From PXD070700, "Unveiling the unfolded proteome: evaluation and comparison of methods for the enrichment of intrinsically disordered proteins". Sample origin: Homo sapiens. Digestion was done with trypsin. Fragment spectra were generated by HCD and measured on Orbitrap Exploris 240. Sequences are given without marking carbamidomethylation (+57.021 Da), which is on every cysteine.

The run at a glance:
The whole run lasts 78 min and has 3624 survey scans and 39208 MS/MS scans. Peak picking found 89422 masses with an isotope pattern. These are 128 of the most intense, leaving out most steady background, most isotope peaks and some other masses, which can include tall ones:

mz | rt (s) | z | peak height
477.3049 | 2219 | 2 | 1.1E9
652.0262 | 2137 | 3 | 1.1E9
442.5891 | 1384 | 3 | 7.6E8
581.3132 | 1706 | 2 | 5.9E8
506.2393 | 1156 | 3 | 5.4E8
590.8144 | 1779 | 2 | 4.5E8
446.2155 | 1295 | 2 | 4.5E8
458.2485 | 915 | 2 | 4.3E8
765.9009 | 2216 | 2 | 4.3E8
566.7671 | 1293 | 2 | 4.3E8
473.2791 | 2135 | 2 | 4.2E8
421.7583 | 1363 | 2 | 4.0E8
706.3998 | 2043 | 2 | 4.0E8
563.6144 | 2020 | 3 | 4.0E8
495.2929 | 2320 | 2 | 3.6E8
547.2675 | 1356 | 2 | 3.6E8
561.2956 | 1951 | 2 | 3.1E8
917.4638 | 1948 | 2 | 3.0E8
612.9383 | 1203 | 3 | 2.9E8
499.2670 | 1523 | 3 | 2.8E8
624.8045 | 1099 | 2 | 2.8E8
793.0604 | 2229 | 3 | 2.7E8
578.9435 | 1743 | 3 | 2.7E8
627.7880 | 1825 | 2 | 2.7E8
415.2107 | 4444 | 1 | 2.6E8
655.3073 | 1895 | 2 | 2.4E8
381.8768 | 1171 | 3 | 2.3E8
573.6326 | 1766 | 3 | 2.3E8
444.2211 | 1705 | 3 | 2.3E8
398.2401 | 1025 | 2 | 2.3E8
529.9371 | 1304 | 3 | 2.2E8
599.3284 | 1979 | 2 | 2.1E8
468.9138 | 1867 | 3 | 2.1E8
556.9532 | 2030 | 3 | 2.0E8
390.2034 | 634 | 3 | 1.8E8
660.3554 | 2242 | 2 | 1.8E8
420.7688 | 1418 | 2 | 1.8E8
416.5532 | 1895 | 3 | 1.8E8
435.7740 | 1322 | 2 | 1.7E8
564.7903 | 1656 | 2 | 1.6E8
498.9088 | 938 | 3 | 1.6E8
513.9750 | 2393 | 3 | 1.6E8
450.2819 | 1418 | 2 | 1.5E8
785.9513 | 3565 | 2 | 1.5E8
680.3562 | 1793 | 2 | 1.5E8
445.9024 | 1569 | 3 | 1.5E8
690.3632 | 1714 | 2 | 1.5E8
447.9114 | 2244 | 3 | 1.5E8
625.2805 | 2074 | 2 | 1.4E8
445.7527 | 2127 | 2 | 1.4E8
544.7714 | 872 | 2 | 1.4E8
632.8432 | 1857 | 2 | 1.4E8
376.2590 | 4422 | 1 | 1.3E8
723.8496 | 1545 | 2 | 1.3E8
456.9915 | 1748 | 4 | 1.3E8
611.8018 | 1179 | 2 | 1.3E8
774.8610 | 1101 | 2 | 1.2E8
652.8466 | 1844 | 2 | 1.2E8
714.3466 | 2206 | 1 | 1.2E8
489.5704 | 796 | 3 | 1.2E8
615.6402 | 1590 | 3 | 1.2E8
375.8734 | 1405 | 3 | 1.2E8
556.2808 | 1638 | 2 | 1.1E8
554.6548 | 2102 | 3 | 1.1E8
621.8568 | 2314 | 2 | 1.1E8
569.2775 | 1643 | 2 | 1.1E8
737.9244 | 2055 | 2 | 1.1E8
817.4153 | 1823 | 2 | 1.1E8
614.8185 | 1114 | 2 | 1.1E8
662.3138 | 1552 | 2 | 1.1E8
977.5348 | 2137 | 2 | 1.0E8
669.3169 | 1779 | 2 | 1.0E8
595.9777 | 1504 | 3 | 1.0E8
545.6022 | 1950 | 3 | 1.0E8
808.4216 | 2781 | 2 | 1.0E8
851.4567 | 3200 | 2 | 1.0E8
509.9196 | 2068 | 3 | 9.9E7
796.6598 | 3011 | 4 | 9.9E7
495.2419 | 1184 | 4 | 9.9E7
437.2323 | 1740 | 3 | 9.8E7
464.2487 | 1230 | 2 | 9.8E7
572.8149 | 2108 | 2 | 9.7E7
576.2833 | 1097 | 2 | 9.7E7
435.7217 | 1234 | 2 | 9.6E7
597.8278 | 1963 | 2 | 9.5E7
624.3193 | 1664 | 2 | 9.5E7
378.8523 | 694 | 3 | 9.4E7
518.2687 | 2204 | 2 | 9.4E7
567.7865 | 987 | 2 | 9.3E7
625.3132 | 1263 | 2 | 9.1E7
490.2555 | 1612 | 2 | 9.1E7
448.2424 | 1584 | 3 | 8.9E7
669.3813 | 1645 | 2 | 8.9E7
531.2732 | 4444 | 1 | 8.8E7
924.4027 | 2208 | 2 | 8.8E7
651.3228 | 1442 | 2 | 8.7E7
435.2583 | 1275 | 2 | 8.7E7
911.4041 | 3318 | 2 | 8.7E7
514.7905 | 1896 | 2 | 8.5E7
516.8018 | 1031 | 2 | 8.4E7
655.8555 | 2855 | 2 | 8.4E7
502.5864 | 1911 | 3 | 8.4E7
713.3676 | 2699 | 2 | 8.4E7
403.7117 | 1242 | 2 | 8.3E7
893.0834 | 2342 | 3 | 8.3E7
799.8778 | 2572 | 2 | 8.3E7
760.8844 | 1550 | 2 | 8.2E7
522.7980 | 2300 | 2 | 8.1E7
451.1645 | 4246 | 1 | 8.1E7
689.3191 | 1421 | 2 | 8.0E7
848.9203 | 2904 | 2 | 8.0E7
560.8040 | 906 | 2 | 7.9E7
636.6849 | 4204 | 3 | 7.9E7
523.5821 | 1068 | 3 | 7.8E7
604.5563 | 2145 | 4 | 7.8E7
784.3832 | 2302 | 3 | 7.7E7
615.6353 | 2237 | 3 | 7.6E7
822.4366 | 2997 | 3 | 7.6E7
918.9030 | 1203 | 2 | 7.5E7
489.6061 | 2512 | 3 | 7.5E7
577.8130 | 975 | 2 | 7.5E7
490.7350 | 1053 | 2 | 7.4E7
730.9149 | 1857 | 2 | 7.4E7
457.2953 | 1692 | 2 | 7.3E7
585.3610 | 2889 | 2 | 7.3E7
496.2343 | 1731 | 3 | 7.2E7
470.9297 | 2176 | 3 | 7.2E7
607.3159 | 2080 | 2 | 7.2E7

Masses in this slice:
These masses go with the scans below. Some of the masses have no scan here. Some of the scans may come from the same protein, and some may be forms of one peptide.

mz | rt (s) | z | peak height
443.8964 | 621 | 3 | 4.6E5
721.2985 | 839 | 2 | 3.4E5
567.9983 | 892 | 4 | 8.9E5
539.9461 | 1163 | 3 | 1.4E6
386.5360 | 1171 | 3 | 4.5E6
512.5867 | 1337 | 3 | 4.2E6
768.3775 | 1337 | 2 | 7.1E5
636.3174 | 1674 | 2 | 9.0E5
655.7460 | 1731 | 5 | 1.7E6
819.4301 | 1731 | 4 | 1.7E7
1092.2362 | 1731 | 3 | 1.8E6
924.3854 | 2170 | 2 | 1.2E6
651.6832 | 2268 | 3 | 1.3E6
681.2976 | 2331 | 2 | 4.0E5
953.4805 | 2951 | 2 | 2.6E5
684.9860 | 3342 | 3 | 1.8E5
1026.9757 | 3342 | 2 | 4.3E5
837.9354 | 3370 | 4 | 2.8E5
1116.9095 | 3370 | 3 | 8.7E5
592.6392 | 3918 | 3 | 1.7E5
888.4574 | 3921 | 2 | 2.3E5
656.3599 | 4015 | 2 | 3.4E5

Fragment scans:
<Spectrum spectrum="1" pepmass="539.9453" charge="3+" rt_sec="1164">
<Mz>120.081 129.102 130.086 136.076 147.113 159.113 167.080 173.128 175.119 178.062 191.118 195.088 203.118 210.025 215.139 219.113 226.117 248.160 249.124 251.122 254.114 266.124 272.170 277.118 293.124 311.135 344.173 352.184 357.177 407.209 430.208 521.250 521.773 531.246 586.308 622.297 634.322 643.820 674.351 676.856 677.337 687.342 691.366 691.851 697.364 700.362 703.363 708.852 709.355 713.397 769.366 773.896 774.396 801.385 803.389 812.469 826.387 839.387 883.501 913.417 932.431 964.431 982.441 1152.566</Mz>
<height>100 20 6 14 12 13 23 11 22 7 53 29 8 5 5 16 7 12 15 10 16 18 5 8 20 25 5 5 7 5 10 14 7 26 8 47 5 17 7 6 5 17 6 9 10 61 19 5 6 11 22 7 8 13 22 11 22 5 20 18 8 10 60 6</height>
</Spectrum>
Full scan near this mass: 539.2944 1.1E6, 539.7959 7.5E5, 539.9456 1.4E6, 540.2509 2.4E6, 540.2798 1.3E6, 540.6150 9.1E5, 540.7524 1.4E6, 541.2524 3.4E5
Ions assigned: 147.113 (y(1)+) | 248.160 (y(2)+) | 703.363 (y(6)+) | 352.184 (y(6)++) | 586.308 (y(10)++) | 643.820 (y(11)++) | 700.362 (y(12)++) | 773.896 (y(13)++) | 219.113 (b(2)+) | 129.102 (y(1)-H2O+) | 130.086 (y(1)-NH3+) | 407.209 (y(7)-H2O++) | 691.851 (y(12)-NH3++) | 191.118 (a(2)+) | 120.081 (imm(F)) | 774.396 (y(13)++ M+1)
Peptide candidates:
1. AFLDRPSQPTQETK	99%
From: Thioredoxin-interacting protein (TXNIP, Q9H3M7)

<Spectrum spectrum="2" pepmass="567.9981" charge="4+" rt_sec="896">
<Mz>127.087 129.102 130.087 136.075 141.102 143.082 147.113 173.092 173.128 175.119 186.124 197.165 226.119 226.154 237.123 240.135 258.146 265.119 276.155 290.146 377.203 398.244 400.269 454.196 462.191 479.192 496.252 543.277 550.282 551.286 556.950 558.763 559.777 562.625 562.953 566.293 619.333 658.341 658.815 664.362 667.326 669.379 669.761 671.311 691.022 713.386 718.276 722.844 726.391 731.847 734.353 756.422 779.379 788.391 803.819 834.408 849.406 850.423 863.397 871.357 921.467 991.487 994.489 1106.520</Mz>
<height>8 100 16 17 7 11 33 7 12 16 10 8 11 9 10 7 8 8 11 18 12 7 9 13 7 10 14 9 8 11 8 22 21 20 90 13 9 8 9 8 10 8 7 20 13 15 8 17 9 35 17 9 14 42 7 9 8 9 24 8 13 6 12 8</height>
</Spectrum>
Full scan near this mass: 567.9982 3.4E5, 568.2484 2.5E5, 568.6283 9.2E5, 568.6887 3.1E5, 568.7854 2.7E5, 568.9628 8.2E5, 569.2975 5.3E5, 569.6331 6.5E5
Ions assigned: 175.119 (y(1)+) | 290.146 (y(2)+) | 462.191 (y(4)+) | 669.761 (y(13)++) | 479.192 (y(14)+++) | 803.819 (y(17)++) | 566.293 (b(6)+) | 834.408 (b(10)+) | 141.102 (a(2)+) | 136.075 (imm(Y))
Peptide candidates:
1. APKPDGPGGGPGGSHM(+15.99)GGNYGDDR	90%
From: RNA-binding protein FUS (FUS, P35637)
Looks chimeric with: KIEQVDKEDEITEK (3+), giving 147.113 (y(1)+) | 276.155 (y(2)+) | 377.203 (y(3)+) | 619.333 (y(5)+) | 713.386 (b(6)+) | 734.353 (y(6)+) | 863.397 (y(7)+) | 991.487 (y(8)+) | 1106.520 (y(9)+)

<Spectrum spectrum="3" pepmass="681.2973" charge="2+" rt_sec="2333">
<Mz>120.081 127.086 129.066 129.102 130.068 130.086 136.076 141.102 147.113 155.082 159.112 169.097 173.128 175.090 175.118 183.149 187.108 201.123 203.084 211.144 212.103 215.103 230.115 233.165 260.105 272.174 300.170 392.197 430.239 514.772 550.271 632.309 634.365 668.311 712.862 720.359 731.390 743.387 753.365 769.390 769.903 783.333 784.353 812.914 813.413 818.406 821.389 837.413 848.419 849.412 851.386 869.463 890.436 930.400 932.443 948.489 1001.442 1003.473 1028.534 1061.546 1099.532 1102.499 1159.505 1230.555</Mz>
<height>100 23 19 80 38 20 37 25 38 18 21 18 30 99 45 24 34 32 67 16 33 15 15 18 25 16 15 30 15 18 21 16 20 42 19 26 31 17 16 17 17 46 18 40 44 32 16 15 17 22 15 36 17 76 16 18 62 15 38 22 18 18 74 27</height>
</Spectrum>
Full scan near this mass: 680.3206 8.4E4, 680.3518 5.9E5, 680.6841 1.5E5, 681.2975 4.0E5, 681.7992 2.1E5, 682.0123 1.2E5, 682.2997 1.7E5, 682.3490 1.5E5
Ions assigned: 147.113 (y(1)+) | 392.197 (y(3)+) | 668.311 (y(5)+) | 783.333 (y(6)+) | 930.400 (y(7)+) | 1001.442 (y(8)+) | 1102.499 (y(9)+) | 1159.505 (y(10)+) | 1230.555 (y(11)+) | 203.084 (b(2)+) | 260.105 (b(3)+) | 129.102 (y(1)-H2O+) | 130.086 (y(1)-NH3+) | 175.090 (a(2)+) | 212.103 (internal AGT-H2O) | 230.115 (internal AGT) | 120.081 (imm(F))
Peptide candidates:
1. MAGTAFDFENMK	99%
From: Rab GDP dissociation inhibitor alpha (GDI1, P31150)

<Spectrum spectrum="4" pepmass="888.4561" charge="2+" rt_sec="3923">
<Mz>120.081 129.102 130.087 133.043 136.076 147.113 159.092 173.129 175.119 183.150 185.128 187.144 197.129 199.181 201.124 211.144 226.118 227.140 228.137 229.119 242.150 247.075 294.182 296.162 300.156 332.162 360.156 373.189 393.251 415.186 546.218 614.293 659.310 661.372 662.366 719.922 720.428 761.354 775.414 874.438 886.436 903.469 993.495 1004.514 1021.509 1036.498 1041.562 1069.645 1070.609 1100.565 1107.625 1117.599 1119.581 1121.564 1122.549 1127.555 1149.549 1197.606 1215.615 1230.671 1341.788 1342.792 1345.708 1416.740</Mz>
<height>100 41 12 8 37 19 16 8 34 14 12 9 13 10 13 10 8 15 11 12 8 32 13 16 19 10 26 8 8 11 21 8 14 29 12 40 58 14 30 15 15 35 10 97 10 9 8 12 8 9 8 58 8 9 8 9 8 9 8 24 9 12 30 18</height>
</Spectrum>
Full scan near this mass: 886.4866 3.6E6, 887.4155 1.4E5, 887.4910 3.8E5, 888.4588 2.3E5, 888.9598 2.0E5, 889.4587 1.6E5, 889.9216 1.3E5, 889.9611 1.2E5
Ions assigned: 175.119 (y(1)+) | 661.372 (y(5)+) | 775.414 (y(6)+) | 903.469 (y(7)+) | 1004.514 (y(8)+) | 1117.599 (y(9)+) | 1230.671 (y(10)+) | 1345.708 (y(11)+) | 1416.740 (y(12)+) | 247.075 (b(2)+) | 360.156 (b(3)+) | 546.218 (b(5)+) | 659.310 (b(6)+) | 886.436 (y(7)-NH3+) | 1100.565 (y(9)-NH3+) | 332.162 (a(3)+) | 185.128 (internal LA) | 201.124 (internal DL-CO) | 229.119 (internal DL) | 300.156 (internal DLA) | 120.081 (imm(F))
Peptide candidates:
1. MDLADLLTQNPELFR	99%
From: Ubiquitin/ISG15-conjugating enzyme E2 L6 (UBE2L6, O14933)

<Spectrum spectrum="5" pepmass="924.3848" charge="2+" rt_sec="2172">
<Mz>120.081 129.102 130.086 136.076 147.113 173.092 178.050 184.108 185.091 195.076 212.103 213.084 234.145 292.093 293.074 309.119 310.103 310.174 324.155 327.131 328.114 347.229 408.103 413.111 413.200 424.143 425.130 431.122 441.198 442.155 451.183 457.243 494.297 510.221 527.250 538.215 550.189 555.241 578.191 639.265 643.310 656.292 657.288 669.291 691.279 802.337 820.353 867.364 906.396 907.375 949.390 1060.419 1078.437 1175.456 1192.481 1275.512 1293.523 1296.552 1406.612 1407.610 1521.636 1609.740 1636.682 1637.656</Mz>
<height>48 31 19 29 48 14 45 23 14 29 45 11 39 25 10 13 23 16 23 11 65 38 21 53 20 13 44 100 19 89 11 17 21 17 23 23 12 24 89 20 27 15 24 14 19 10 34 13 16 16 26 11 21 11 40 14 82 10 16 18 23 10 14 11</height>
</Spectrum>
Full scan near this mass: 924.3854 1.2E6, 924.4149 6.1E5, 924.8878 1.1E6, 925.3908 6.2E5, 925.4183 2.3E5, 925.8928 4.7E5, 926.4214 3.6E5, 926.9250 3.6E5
Ions assigned: 147.113 (y(1)+) | 310.174 (y(2)+) | 457.243 (y(3)+) | 643.310 (y(5)+) | 212.103 (b(2)+) | 327.131 (b(3)+) | 442.155 (b(4)+) | 555.241 (b(5)+) | 656.292 (b(6)+) | 129.102 (y(1)-H2O+) | 130.086 (y(1)-NH3+) | 195.076 (b(2)-NH3+) | 309.119 (b(3)-H2O+) | 310.103 (b(3)-NH3+) | 424.143 (b(4)-H2O+) | 425.130 (b(4)-NH3+) | 538.215 (b(5)-NH3+) | 639.265 (b(6)-NH3+) | 184.108 (a(2)+) | 527.250 (a(5)+) | 328.114 (internal PDD) | 441.198 (internal PDDI) | 120.081 (imm(F)) | 136.076 (imm(Y))
Peptide candidates:
1. NPDDITQ(+0.98)EECGEFYK picked at isotope +2	50%
2. NPDDITQEECGEFYK picked at isotope +3	40%
The extra dalton could be deamidation or an isotope peak.
From: Putative heat shock protein HSP 90-beta 4 (HSP90AB4P, Q58FF6)

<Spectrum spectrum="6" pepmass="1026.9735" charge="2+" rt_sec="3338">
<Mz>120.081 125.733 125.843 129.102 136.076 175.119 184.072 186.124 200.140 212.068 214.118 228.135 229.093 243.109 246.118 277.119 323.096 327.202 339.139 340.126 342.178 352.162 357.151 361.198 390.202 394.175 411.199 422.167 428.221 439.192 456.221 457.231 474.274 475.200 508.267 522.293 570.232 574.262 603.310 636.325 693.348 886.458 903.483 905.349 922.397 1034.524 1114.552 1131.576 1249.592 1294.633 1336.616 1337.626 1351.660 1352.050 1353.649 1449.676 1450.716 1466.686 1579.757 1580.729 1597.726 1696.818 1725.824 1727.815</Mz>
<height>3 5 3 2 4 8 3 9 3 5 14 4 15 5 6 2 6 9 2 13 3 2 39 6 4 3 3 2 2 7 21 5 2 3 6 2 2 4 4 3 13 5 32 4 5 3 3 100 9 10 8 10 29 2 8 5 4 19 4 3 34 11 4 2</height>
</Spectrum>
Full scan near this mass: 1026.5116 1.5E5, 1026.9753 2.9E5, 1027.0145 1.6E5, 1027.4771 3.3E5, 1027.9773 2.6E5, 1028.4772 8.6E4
Ions assigned: 175.119 (y(1)+) | 361.198 (y(2)+) | 508.267 (y(3)+) | 636.325 (y(4)+) | 693.348 (y(5)+) | 903.483 (y(7)+) | 1034.524 (y(8)+) | 1131.576 (y(9)+) | 1294.633 (y(10)+) | 1351.660 (y(11)+) | 1466.686 (y(12)+) | 1597.726 (y(13)+) | 229.093 (b(2)+) | 357.151 (b(3)+) | 456.221 (b(4)+) | 886.458 (y(7)-NH3+) | 1114.552 (y(9)-NH3+) | 212.068 (b(2)-NH3+) | 339.139 (b(3)-H2O+) | 340.126 (b(3)-NH3+) | 439.192 (b(4)-NH3+) | 570.232 (b(5)-NH3+) | 905.349 (b(8)-NH3+) | 200.140 (internal QV-CO) | 228.135 (internal QV) | 243.109 (internal NQ) | 342.178 (internal NQV) | 120.081 (imm(F)) | 136.076 (imm(Y))
Peptide candidates:
1. NNQVMDGYPMPIGQFWR	99%
From: Matrix metalloproteinase-14 (MMP14, P50281)
Looks chimeric with: NVIFEISPTEEVGDFEVK (2+), giving 214.118 (b(2)+) | 327.202 (b(3)+) | 474.274 (b(4)+) | 522.293 (y(4)+) | 603.310 (b(5)+) | 1249.592 (y(11)+) | 1725.824 (y(15)+)

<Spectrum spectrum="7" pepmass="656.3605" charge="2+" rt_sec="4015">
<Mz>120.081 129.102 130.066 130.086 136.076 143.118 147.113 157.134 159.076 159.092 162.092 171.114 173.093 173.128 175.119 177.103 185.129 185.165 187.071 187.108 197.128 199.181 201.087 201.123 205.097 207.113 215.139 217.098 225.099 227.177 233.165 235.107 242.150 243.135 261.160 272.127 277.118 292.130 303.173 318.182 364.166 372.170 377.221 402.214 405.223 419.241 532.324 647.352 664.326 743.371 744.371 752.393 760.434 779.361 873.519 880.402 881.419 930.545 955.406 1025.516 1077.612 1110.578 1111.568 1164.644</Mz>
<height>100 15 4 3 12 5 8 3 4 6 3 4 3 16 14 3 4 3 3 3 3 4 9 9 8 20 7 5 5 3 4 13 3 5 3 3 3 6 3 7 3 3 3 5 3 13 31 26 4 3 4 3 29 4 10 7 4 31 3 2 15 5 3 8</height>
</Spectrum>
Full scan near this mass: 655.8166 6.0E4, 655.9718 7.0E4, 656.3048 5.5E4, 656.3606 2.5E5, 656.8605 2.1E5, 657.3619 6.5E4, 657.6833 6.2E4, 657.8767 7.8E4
Ions assigned: 175.119 (y(1)+) | 419.241 (y(3)+) | 532.324 (y(4)+) | 647.352 (y(5)+) | 760.434 (y(6)+) | 873.519 (y(7)+) | 930.545 (y(8)+) | 1077.612 (y(9)+) | 1164.644 (y(10)+) | 235.107 (b(2)+) | 402.214 (y(3)-NH3+) | 217.098 (b(2)-H2O+) | 364.166 (b(3)-H2O+) | 207.113 (a(2)+) | 143.118 (internal GL-CO) | 171.114 (internal GL) | 177.103 (internal FG-CO) | 199.181 (internal LL-CO) | 205.097 (internal FG) | 227.177 (internal LL) | 292.130 (internal SFG) | 318.182 (internal FGL) | 120.081 (imm(F))
Peptide candidates:
1. FSFGLLDLPFR	99%
From: Structural maintenance of chromosomes flexible hinge domain-containing protein 1 (SMCHD1, A6NHR9)

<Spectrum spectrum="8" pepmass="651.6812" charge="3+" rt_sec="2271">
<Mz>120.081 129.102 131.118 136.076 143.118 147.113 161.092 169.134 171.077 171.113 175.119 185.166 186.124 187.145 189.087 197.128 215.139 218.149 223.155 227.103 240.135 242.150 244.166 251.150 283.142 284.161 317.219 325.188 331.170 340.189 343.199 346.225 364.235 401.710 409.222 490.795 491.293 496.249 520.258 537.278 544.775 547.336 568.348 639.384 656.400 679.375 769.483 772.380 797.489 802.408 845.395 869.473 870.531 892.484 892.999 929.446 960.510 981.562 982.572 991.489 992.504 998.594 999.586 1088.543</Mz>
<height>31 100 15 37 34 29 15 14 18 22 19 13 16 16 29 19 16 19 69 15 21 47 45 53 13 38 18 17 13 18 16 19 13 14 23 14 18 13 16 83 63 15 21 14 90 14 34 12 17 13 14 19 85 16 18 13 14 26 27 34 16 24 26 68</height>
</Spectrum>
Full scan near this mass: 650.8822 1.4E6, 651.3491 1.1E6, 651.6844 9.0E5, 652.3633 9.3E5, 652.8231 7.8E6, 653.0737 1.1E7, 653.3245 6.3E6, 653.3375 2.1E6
Ions assigned: 147.113 (y(1)+) | 244.166 (y(2)+) | 991.489 (y(8)+) | 496.249 (y(8)++) | 1088.543 (y(9)+) | 544.775 (y(9)++) | 251.150 (b(2)+) | 364.235 (b(3)+) | 679.375 (b(6)+) | 340.189 (b(6)++) | 129.102 (y(1)-H2O+) | 346.225 (b(3)-H2O+) | 223.155 (a(2)+) | 120.081 (imm(F))
Peptide candidates:
1. HIITVDGKPPTWSEFPK picked at isotope +1	80%
2. none of these	20%
From: Fatty acid CoA ligase Acsl3 (ACSL3, O95573), if the peptide is right
Looks chimeric with: STLQTLPEIVAK (2+), giving 189.087 (b(2)+) | 218.149 (y(2)+) | 317.219 (y(3)+) | 656.400 (y(6)+) | 769.483 (y(7)+) | 870.531 (y(8)+) | 998.594 (y(9)+)

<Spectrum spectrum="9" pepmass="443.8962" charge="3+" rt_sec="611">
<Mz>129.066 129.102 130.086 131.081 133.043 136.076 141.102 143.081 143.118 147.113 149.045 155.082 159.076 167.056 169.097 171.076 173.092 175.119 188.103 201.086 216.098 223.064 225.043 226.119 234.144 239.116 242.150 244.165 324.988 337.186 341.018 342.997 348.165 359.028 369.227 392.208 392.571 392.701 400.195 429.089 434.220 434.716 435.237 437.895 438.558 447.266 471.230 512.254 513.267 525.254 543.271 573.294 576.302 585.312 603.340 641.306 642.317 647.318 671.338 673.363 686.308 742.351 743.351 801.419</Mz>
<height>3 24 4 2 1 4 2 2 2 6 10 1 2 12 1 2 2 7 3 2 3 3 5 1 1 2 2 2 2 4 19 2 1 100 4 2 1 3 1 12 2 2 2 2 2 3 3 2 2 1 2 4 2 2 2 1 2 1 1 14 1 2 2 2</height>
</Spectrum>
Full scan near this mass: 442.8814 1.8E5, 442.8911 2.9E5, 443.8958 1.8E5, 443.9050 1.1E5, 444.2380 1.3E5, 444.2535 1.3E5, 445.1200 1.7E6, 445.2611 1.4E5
Ions assigned: 175.119 (y(1)+) | 447.266 (y(4)+) | 576.302 (y(5)+) | 673.363 (y(6)+) | 337.186 (y(6)++) | 801.419 (y(7)+) | 216.098 (b(2)+) | 392.208 (y(7)-H2O++) | 392.701 (y(7)-NH3++) | 513.267 (y(9)-H2O++) | 188.103 (a(2)+) | 437.895 (p-H2O+++)
Peptide candidates:
1. NTAELQPESGKR	90%
From: Protein phosphatase 1G (PPM1G, O15355)
Looks chimeric with: RDQALTEEHAR (3+), giving 400.195 (b(3)+) | 471.230 (b(4)+) | 512.254 (y(4)+) | 742.351 (y(6)+)

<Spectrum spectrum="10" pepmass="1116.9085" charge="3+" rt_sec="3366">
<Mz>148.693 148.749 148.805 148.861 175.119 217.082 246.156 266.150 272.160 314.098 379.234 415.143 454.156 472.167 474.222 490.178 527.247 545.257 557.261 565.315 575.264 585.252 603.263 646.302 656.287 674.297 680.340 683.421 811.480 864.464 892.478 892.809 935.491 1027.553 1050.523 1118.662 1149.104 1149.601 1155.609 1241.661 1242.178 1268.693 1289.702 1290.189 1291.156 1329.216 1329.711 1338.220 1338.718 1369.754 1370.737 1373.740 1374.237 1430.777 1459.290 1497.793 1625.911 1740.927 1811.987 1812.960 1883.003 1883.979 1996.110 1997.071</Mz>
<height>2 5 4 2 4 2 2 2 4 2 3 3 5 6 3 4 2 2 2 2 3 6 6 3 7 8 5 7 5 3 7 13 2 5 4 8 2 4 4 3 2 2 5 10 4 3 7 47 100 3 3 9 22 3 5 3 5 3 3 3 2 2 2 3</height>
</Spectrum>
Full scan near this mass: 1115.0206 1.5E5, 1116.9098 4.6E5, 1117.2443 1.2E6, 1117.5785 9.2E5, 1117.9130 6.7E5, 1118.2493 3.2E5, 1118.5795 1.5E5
Ions assigned: 175.119 (y(1)+) | 246.156 (y(2)+) | 683.421 (y(6)+) | 811.480 (y(7)+) | 1027.553 (y(9)+) | 1155.609 (y(10)+) | 1268.693 (y(11)+) | 1369.754 (y(12)+) | 1497.793 (y(13)+) | 1625.911 (y(14)+) | 1740.927 (y(15)+) | 1811.987 (y(16)+) | 1883.003 (y(17)+) | 1996.110 (y(18)+) | 1149.104 (y(20)++) | 1289.702 (y(23)++) | 1338.220 (y(24)++) | 1373.740 (y(25)++) | 217.082 (b(2)+) | 490.178 (b(5)+) | 603.263 (b(6)+) | 674.297 (b(7)+) | 1329.216 (y(24)-H2O++) | 1329.711 (y(24)-NH3++) | 314.098 (b(3)-H2O+) | 415.143 (b(4)-H2O+) | 472.167 (b(5)-H2O+) | 585.252 (b(6)-H2O+) | 656.287 (b(7)-H2O+) | 575.264 (a(6)+) | 646.302 (a(7)+) | 266.150 (internal APP) | 272.160 (internal TGL) | 379.234 (internal LAPP) | 565.315 (internal PPALW) | 680.340 (internal PPALWD) | 1149.601 (y(20)++ M+1) | 1338.718 (y(24)++ M+1) | 1374.237 (y(25)++ M+1)
Peptide candidates:
1. ESDTGLAPPALWDLAADKQTLQSEQPLQVAR	99%
From: 26S proteasome regulatory subunit 7 (PSMC2, P35998)

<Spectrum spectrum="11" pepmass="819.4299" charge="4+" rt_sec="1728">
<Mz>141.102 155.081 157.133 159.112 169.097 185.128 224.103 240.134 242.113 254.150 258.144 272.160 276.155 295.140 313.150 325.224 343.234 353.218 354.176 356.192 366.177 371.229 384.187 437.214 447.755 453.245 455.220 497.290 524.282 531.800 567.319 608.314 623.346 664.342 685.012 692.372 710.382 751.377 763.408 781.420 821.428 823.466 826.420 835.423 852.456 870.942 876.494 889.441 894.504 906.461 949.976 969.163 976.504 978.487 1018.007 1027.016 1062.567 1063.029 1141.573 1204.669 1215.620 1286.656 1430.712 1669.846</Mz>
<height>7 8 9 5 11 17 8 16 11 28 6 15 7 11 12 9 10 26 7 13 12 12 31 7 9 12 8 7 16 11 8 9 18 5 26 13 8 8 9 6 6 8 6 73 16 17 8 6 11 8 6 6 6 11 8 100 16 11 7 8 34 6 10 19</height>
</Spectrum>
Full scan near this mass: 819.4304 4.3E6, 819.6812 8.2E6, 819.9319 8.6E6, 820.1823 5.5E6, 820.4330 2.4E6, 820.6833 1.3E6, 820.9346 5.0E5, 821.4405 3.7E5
Ions assigned: 276.155 (y(2)+) | 1215.620 (y(11)+) | 608.314 (y(11)++) | 1286.656 (y(12)+) | 1430.712 (y(14)+) | 751.377 (y(15)++) | 1669.846 (y(17)+) | 835.423 (y(17)++) | 870.942 (y(18)++) | 906.461 (y(19)++) | 949.976 (y(20)++) | 978.487 (y(21)++) | 1027.016 (y(22)++) | 685.012 (y(22)+++) | 1141.573 (y(25)++) | 185.128 (b(2)+) | 272.160 (b(3)+) | 371.229 (b(4)+) | 823.466 (b(10)+) | 894.504 (b(11)+) | 258.144 (y(2)-H2O+) | 826.420 (y(17)-H2O++) | 1018.007 (y(22)-H2O++) | 254.150 (b(3)-H2O+) | 353.218 (b(4)-H2O+) | 876.494 (b(11)-H2O+) | 1204.669 (b(15)-H2O+) | 157.133 (a(2)+) | 343.234 (a(4)+) | 141.102 (internal PA-CO) | 155.081 (internal PG) | 169.097 (internal PA) | 224.103 (internal PGS-H2O) | 240.134 (internal AAP) | 242.113 (internal PGS) | 313.150 (internal APGS) | 354.176 (internal PAGGA) | 384.187 (internal PGSAA) | 453.245 (internal PAGGAV)
Peptide candidates:
1. LASVPAGGAVAVSAAPGSAAPAAGSAPAAAEEKKDEK	99%
From: Large ribosomal subunit protein P2 (RPLP2, P05387)

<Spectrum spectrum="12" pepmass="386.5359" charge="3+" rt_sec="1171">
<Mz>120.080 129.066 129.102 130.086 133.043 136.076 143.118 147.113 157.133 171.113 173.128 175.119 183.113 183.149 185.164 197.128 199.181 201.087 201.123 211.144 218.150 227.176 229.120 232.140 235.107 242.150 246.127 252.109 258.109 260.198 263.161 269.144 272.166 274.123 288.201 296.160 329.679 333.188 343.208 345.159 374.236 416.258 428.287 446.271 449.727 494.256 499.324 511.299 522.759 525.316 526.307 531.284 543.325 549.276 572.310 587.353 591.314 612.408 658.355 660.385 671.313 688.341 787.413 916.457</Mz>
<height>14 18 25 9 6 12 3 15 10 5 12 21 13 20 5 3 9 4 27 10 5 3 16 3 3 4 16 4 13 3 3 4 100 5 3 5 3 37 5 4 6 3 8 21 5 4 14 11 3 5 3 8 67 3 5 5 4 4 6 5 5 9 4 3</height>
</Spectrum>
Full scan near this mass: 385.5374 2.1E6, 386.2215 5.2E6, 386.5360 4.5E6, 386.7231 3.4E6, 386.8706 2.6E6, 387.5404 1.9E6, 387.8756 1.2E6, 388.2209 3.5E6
Ions assigned: 175.119 (y(1)+) | 288.201 (y(2)+) | 416.258 (y(3)+) | 658.355 (y(5)+) | 329.679 (y(5)++) | 787.413 (y(6)+) | 916.457 (y(7)+) | 522.759 (y(8)++) | 242.150 (b(2)+) | 526.307 (y(4)-H2O+) | 449.727 (y(7)-H2O++)
Peptide candidates:
1. LQEENQQLR	90%
From: Ankyrin repeat domain-containing protein 35 (ANKRD35, Q8N283)

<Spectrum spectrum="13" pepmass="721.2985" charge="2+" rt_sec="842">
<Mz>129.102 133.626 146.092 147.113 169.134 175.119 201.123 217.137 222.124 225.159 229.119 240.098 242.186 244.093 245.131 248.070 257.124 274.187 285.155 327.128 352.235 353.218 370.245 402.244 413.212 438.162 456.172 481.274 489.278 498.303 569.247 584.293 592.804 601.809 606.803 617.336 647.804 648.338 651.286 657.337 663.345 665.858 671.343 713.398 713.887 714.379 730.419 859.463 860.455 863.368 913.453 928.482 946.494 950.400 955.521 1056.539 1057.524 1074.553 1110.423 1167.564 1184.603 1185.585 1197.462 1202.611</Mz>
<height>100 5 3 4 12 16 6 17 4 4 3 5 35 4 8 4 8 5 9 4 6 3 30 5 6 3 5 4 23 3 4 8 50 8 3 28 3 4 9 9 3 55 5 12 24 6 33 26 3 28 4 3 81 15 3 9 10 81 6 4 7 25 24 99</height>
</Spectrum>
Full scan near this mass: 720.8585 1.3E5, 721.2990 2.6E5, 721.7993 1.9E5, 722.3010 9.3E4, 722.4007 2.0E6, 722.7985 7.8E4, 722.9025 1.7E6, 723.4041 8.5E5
Ions assigned: 175.119 (y(1)+) | 651.286 (y(5)+) | 863.368 (y(7)+) | 950.400 (y(8)+) | 1110.423 (y(9)+) | 1197.462 (y(10)+) | 245.131 (b(2)+) | 217.137 (a(2)+)
Peptide candidates:
1. IMSCSPDTQCSR	90%
From: (E3-independent) E2 ubiquitin-conjugating enzyme (UBE2O, Q9C0C9)

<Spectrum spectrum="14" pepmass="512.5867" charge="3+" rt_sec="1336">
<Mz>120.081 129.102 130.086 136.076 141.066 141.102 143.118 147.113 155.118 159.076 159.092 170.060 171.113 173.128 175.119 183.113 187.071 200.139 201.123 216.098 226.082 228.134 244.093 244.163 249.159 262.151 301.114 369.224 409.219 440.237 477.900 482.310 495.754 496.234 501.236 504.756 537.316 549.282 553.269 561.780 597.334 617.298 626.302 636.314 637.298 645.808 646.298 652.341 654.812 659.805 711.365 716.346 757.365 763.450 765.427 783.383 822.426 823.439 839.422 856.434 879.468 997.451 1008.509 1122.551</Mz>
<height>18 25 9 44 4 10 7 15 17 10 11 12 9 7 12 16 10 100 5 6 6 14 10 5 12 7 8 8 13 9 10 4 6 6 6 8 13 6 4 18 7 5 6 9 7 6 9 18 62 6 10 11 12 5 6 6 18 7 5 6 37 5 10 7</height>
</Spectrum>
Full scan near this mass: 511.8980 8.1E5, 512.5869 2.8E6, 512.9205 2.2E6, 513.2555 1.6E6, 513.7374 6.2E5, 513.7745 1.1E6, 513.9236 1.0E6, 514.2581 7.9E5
Ions assigned: 175.119 (y(1)+) | 262.151 (y(2)+) | 409.219 (y(3)+) | 537.316 (y(4)+) | 652.341 (y(5)+) | 765.427 (y(6)+) | 879.468 (y(8)+) | 440.237 (y(8)++) | 1008.509 (y(9)+) | 504.756 (y(9)++) | 1122.551 (y(10)+) | 561.780 (y(10)++) | 626.302 (y(11)++) | 654.812 (y(12)++) | 228.134 (b(2)+) | 495.754 (y(9)-H2O++) | 553.269 (y(10)-NH3++) | 617.298 (y(11)-H2O++) | 645.808 (y(12)-H2O++) | 646.298 (y(12)-NH3++) | 200.139 (a(2)+) | 143.118 (internal IG-CO) | 159.076 (internal GE-CO) | 171.113 (internal IG) | 187.071 (internal GE) | 216.098 (internal EN-CO) | 226.082 (internal EN-H2O) | 244.093 (internal EN) | 301.114 (internal GEN) | 120.081 (imm(F))
Peptide candidates:
1. NIGENEGGIDKFSR	99%
From: 1,4-alpha-glucan-branching enzyme (GBE1, Q04446)

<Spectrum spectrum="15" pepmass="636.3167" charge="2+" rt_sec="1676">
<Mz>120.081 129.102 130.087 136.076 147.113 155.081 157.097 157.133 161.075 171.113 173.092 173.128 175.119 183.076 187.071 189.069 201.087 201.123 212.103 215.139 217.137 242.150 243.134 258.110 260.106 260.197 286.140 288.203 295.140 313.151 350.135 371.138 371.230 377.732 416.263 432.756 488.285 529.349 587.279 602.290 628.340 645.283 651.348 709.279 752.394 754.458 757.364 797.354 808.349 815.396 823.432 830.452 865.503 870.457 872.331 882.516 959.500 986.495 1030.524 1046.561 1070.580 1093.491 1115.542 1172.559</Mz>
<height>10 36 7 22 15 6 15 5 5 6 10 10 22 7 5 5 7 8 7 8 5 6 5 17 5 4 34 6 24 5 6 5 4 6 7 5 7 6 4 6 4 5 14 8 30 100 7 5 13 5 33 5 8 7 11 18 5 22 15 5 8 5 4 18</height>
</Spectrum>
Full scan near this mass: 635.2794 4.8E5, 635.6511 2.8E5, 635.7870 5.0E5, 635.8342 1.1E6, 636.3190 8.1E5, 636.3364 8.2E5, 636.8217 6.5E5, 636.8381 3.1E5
Ions assigned: 175.119 (y(1)+) | 288.203 (y(2)+) | 488.285 (y(4)+) | 651.348 (y(5)+) | 752.394 (y(6)+) | 823.432 (y(7)+) | 986.495 (y(8)+) | 1115.542 (y(9)+) | 1172.559 (y(10)+) | 157.097 (b(2)+) | 286.140 (b(3)+) | 129.102 (a(2)+) | 350.135 (internal GEY) | 136.076 (imm(Y))
Peptide candidates:
1. VGEYATYEAIR	99%
From: Matrix metalloproteinase-14 (MMP14, P50281)
Looks chimeric with: EAGMQPQLQIR (2+), giving 201.087 (b(2)+) | 258.110 (b(3)+) | 416.263 (y(3)+) | 529.349 (y(4)+) | 754.458 (y(6)+) | 882.516 (y(7)+) | 1070.580 (y(9)+)

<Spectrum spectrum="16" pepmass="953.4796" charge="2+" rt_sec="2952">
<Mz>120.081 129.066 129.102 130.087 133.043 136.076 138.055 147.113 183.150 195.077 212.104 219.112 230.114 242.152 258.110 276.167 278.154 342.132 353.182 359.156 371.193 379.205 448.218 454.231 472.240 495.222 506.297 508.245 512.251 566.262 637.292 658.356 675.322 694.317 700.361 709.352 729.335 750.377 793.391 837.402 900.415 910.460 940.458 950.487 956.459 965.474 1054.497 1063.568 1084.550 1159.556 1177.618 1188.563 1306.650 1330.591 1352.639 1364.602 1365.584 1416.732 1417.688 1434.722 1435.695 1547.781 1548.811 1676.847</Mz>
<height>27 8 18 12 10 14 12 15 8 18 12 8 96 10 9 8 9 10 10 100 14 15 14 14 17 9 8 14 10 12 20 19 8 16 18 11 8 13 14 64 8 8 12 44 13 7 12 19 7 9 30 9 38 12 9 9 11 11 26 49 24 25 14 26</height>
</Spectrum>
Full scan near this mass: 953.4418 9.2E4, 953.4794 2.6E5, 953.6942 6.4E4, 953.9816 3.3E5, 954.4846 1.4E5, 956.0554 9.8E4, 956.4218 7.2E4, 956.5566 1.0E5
Ions assigned: 147.113 (y(1)+) | 278.154 (y(2)+) | 379.205 (y(3)+) | 508.245 (y(4)+) | 637.292 (y(5)+) | 750.377 (y(6)+) | 837.402 (y(7)+) | 950.487 (y(8)+) | 1063.568 (y(9)+) | 1177.618 (y(10)+) | 1306.650 (y(11)+) | 1434.722 (y(12)+) | 1547.781 (y(13)+) | 1676.847 (y(14)+) | 230.114 (b(2)+) | 359.156 (b(3)+) | 472.240 (b(4)+) | 729.335 (b(6)+) | 956.459 (b(8)+) | 129.102 (y(1)-H2O+) | 130.087 (y(1)-NH3+) | 1416.732 (y(12)-H2O+) | 1417.688 (y(12)-NH3+) | 709.352 (y(12)-NH3++) | 212.104 (b(2)-H2O+) | 342.132 (b(3)-NH3+) | 454.231 (b(4)-H2O+) | 242.152 (internal IQ) | 258.110 (internal QE) | 353.182 (internal QEI-H2O) | 371.193 (internal QEI)
Peptide candidates:
1. TQEIQENLLSLEETMK	99%
From: Rho guanine nucleotide exchange factor 1 (ARHGEF1, Q92888)

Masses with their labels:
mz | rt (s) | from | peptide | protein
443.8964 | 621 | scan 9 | NTAELQPESGKR | PPM1G
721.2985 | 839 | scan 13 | IMSCSPDTQCSR | UBE2O
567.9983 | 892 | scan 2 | APKPDGPGGGPGGSHM(+15.99)GGNYGDDR | FUS
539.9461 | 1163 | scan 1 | AFLDRPSQPTQETK | TXNIP
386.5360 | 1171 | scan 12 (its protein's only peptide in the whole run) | LQEENQQLR | ANKRD35 (rests on one peptide)
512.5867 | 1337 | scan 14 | NIGENEGGIDKFSR | GBE1
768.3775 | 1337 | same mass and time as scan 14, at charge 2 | NIGENEGGIDKFSR | GBE1
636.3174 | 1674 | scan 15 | VGEYATYEAIR | MMP14
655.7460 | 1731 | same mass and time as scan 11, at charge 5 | LASVPAGGAVAVSAAPGSAAPAAGSAPAAAEEKKDEK | RPLP2
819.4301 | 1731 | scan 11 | LASVPAGGAVAVSAAPGSAAPAAGSAPAAAEEKKDEK | RPLP2
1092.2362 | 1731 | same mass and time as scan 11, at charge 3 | LASVPAGGAVAVSAAPGSAAPAAGSAPAAAEEKKDEK | RPLP2
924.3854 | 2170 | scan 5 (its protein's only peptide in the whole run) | NPDDITQ(+0.98)EECGEFYK picked at isotope +2 (uncertain) | HSP90AB4P (rests on one peptide)
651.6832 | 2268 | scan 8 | HIITVDGKPPTWSEFPK picked at isotope +1 (uncertain) | ACSL3, if the peptide is right
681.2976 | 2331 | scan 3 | MAGTAFDFENMK | GDI1
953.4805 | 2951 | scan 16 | TQEIQENLLSLEETMK | ARHGEF1
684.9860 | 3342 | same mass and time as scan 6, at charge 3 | NNQVMDGYPMPIGQFWR | MMP14
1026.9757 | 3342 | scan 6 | NNQVMDGYPMPIGQFWR | MMP14
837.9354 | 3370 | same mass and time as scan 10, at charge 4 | ESDTGLAPPALWDLAADKQTLQSEQPLQVAR | PSMC2
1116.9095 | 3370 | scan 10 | ESDTGLAPPALWDLAADKQTLQSEQPLQVAR | PSMC2
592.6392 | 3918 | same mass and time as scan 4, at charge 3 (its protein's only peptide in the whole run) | MDLADLLTQNPELFR | UBE2L6 (rests on one peptide)
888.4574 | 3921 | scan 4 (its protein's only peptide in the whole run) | MDLADLLTQNPELFR | UBE2L6 (rests on one peptide)
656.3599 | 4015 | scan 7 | FSFGLLDLPFR | SMCHD1

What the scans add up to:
- Scans 6 and 15: 2 peptides of Matrix metalloproteinase-14 (MMP14, P50281). These scans cover residues 135-145 and 346-362 of its 582 residues.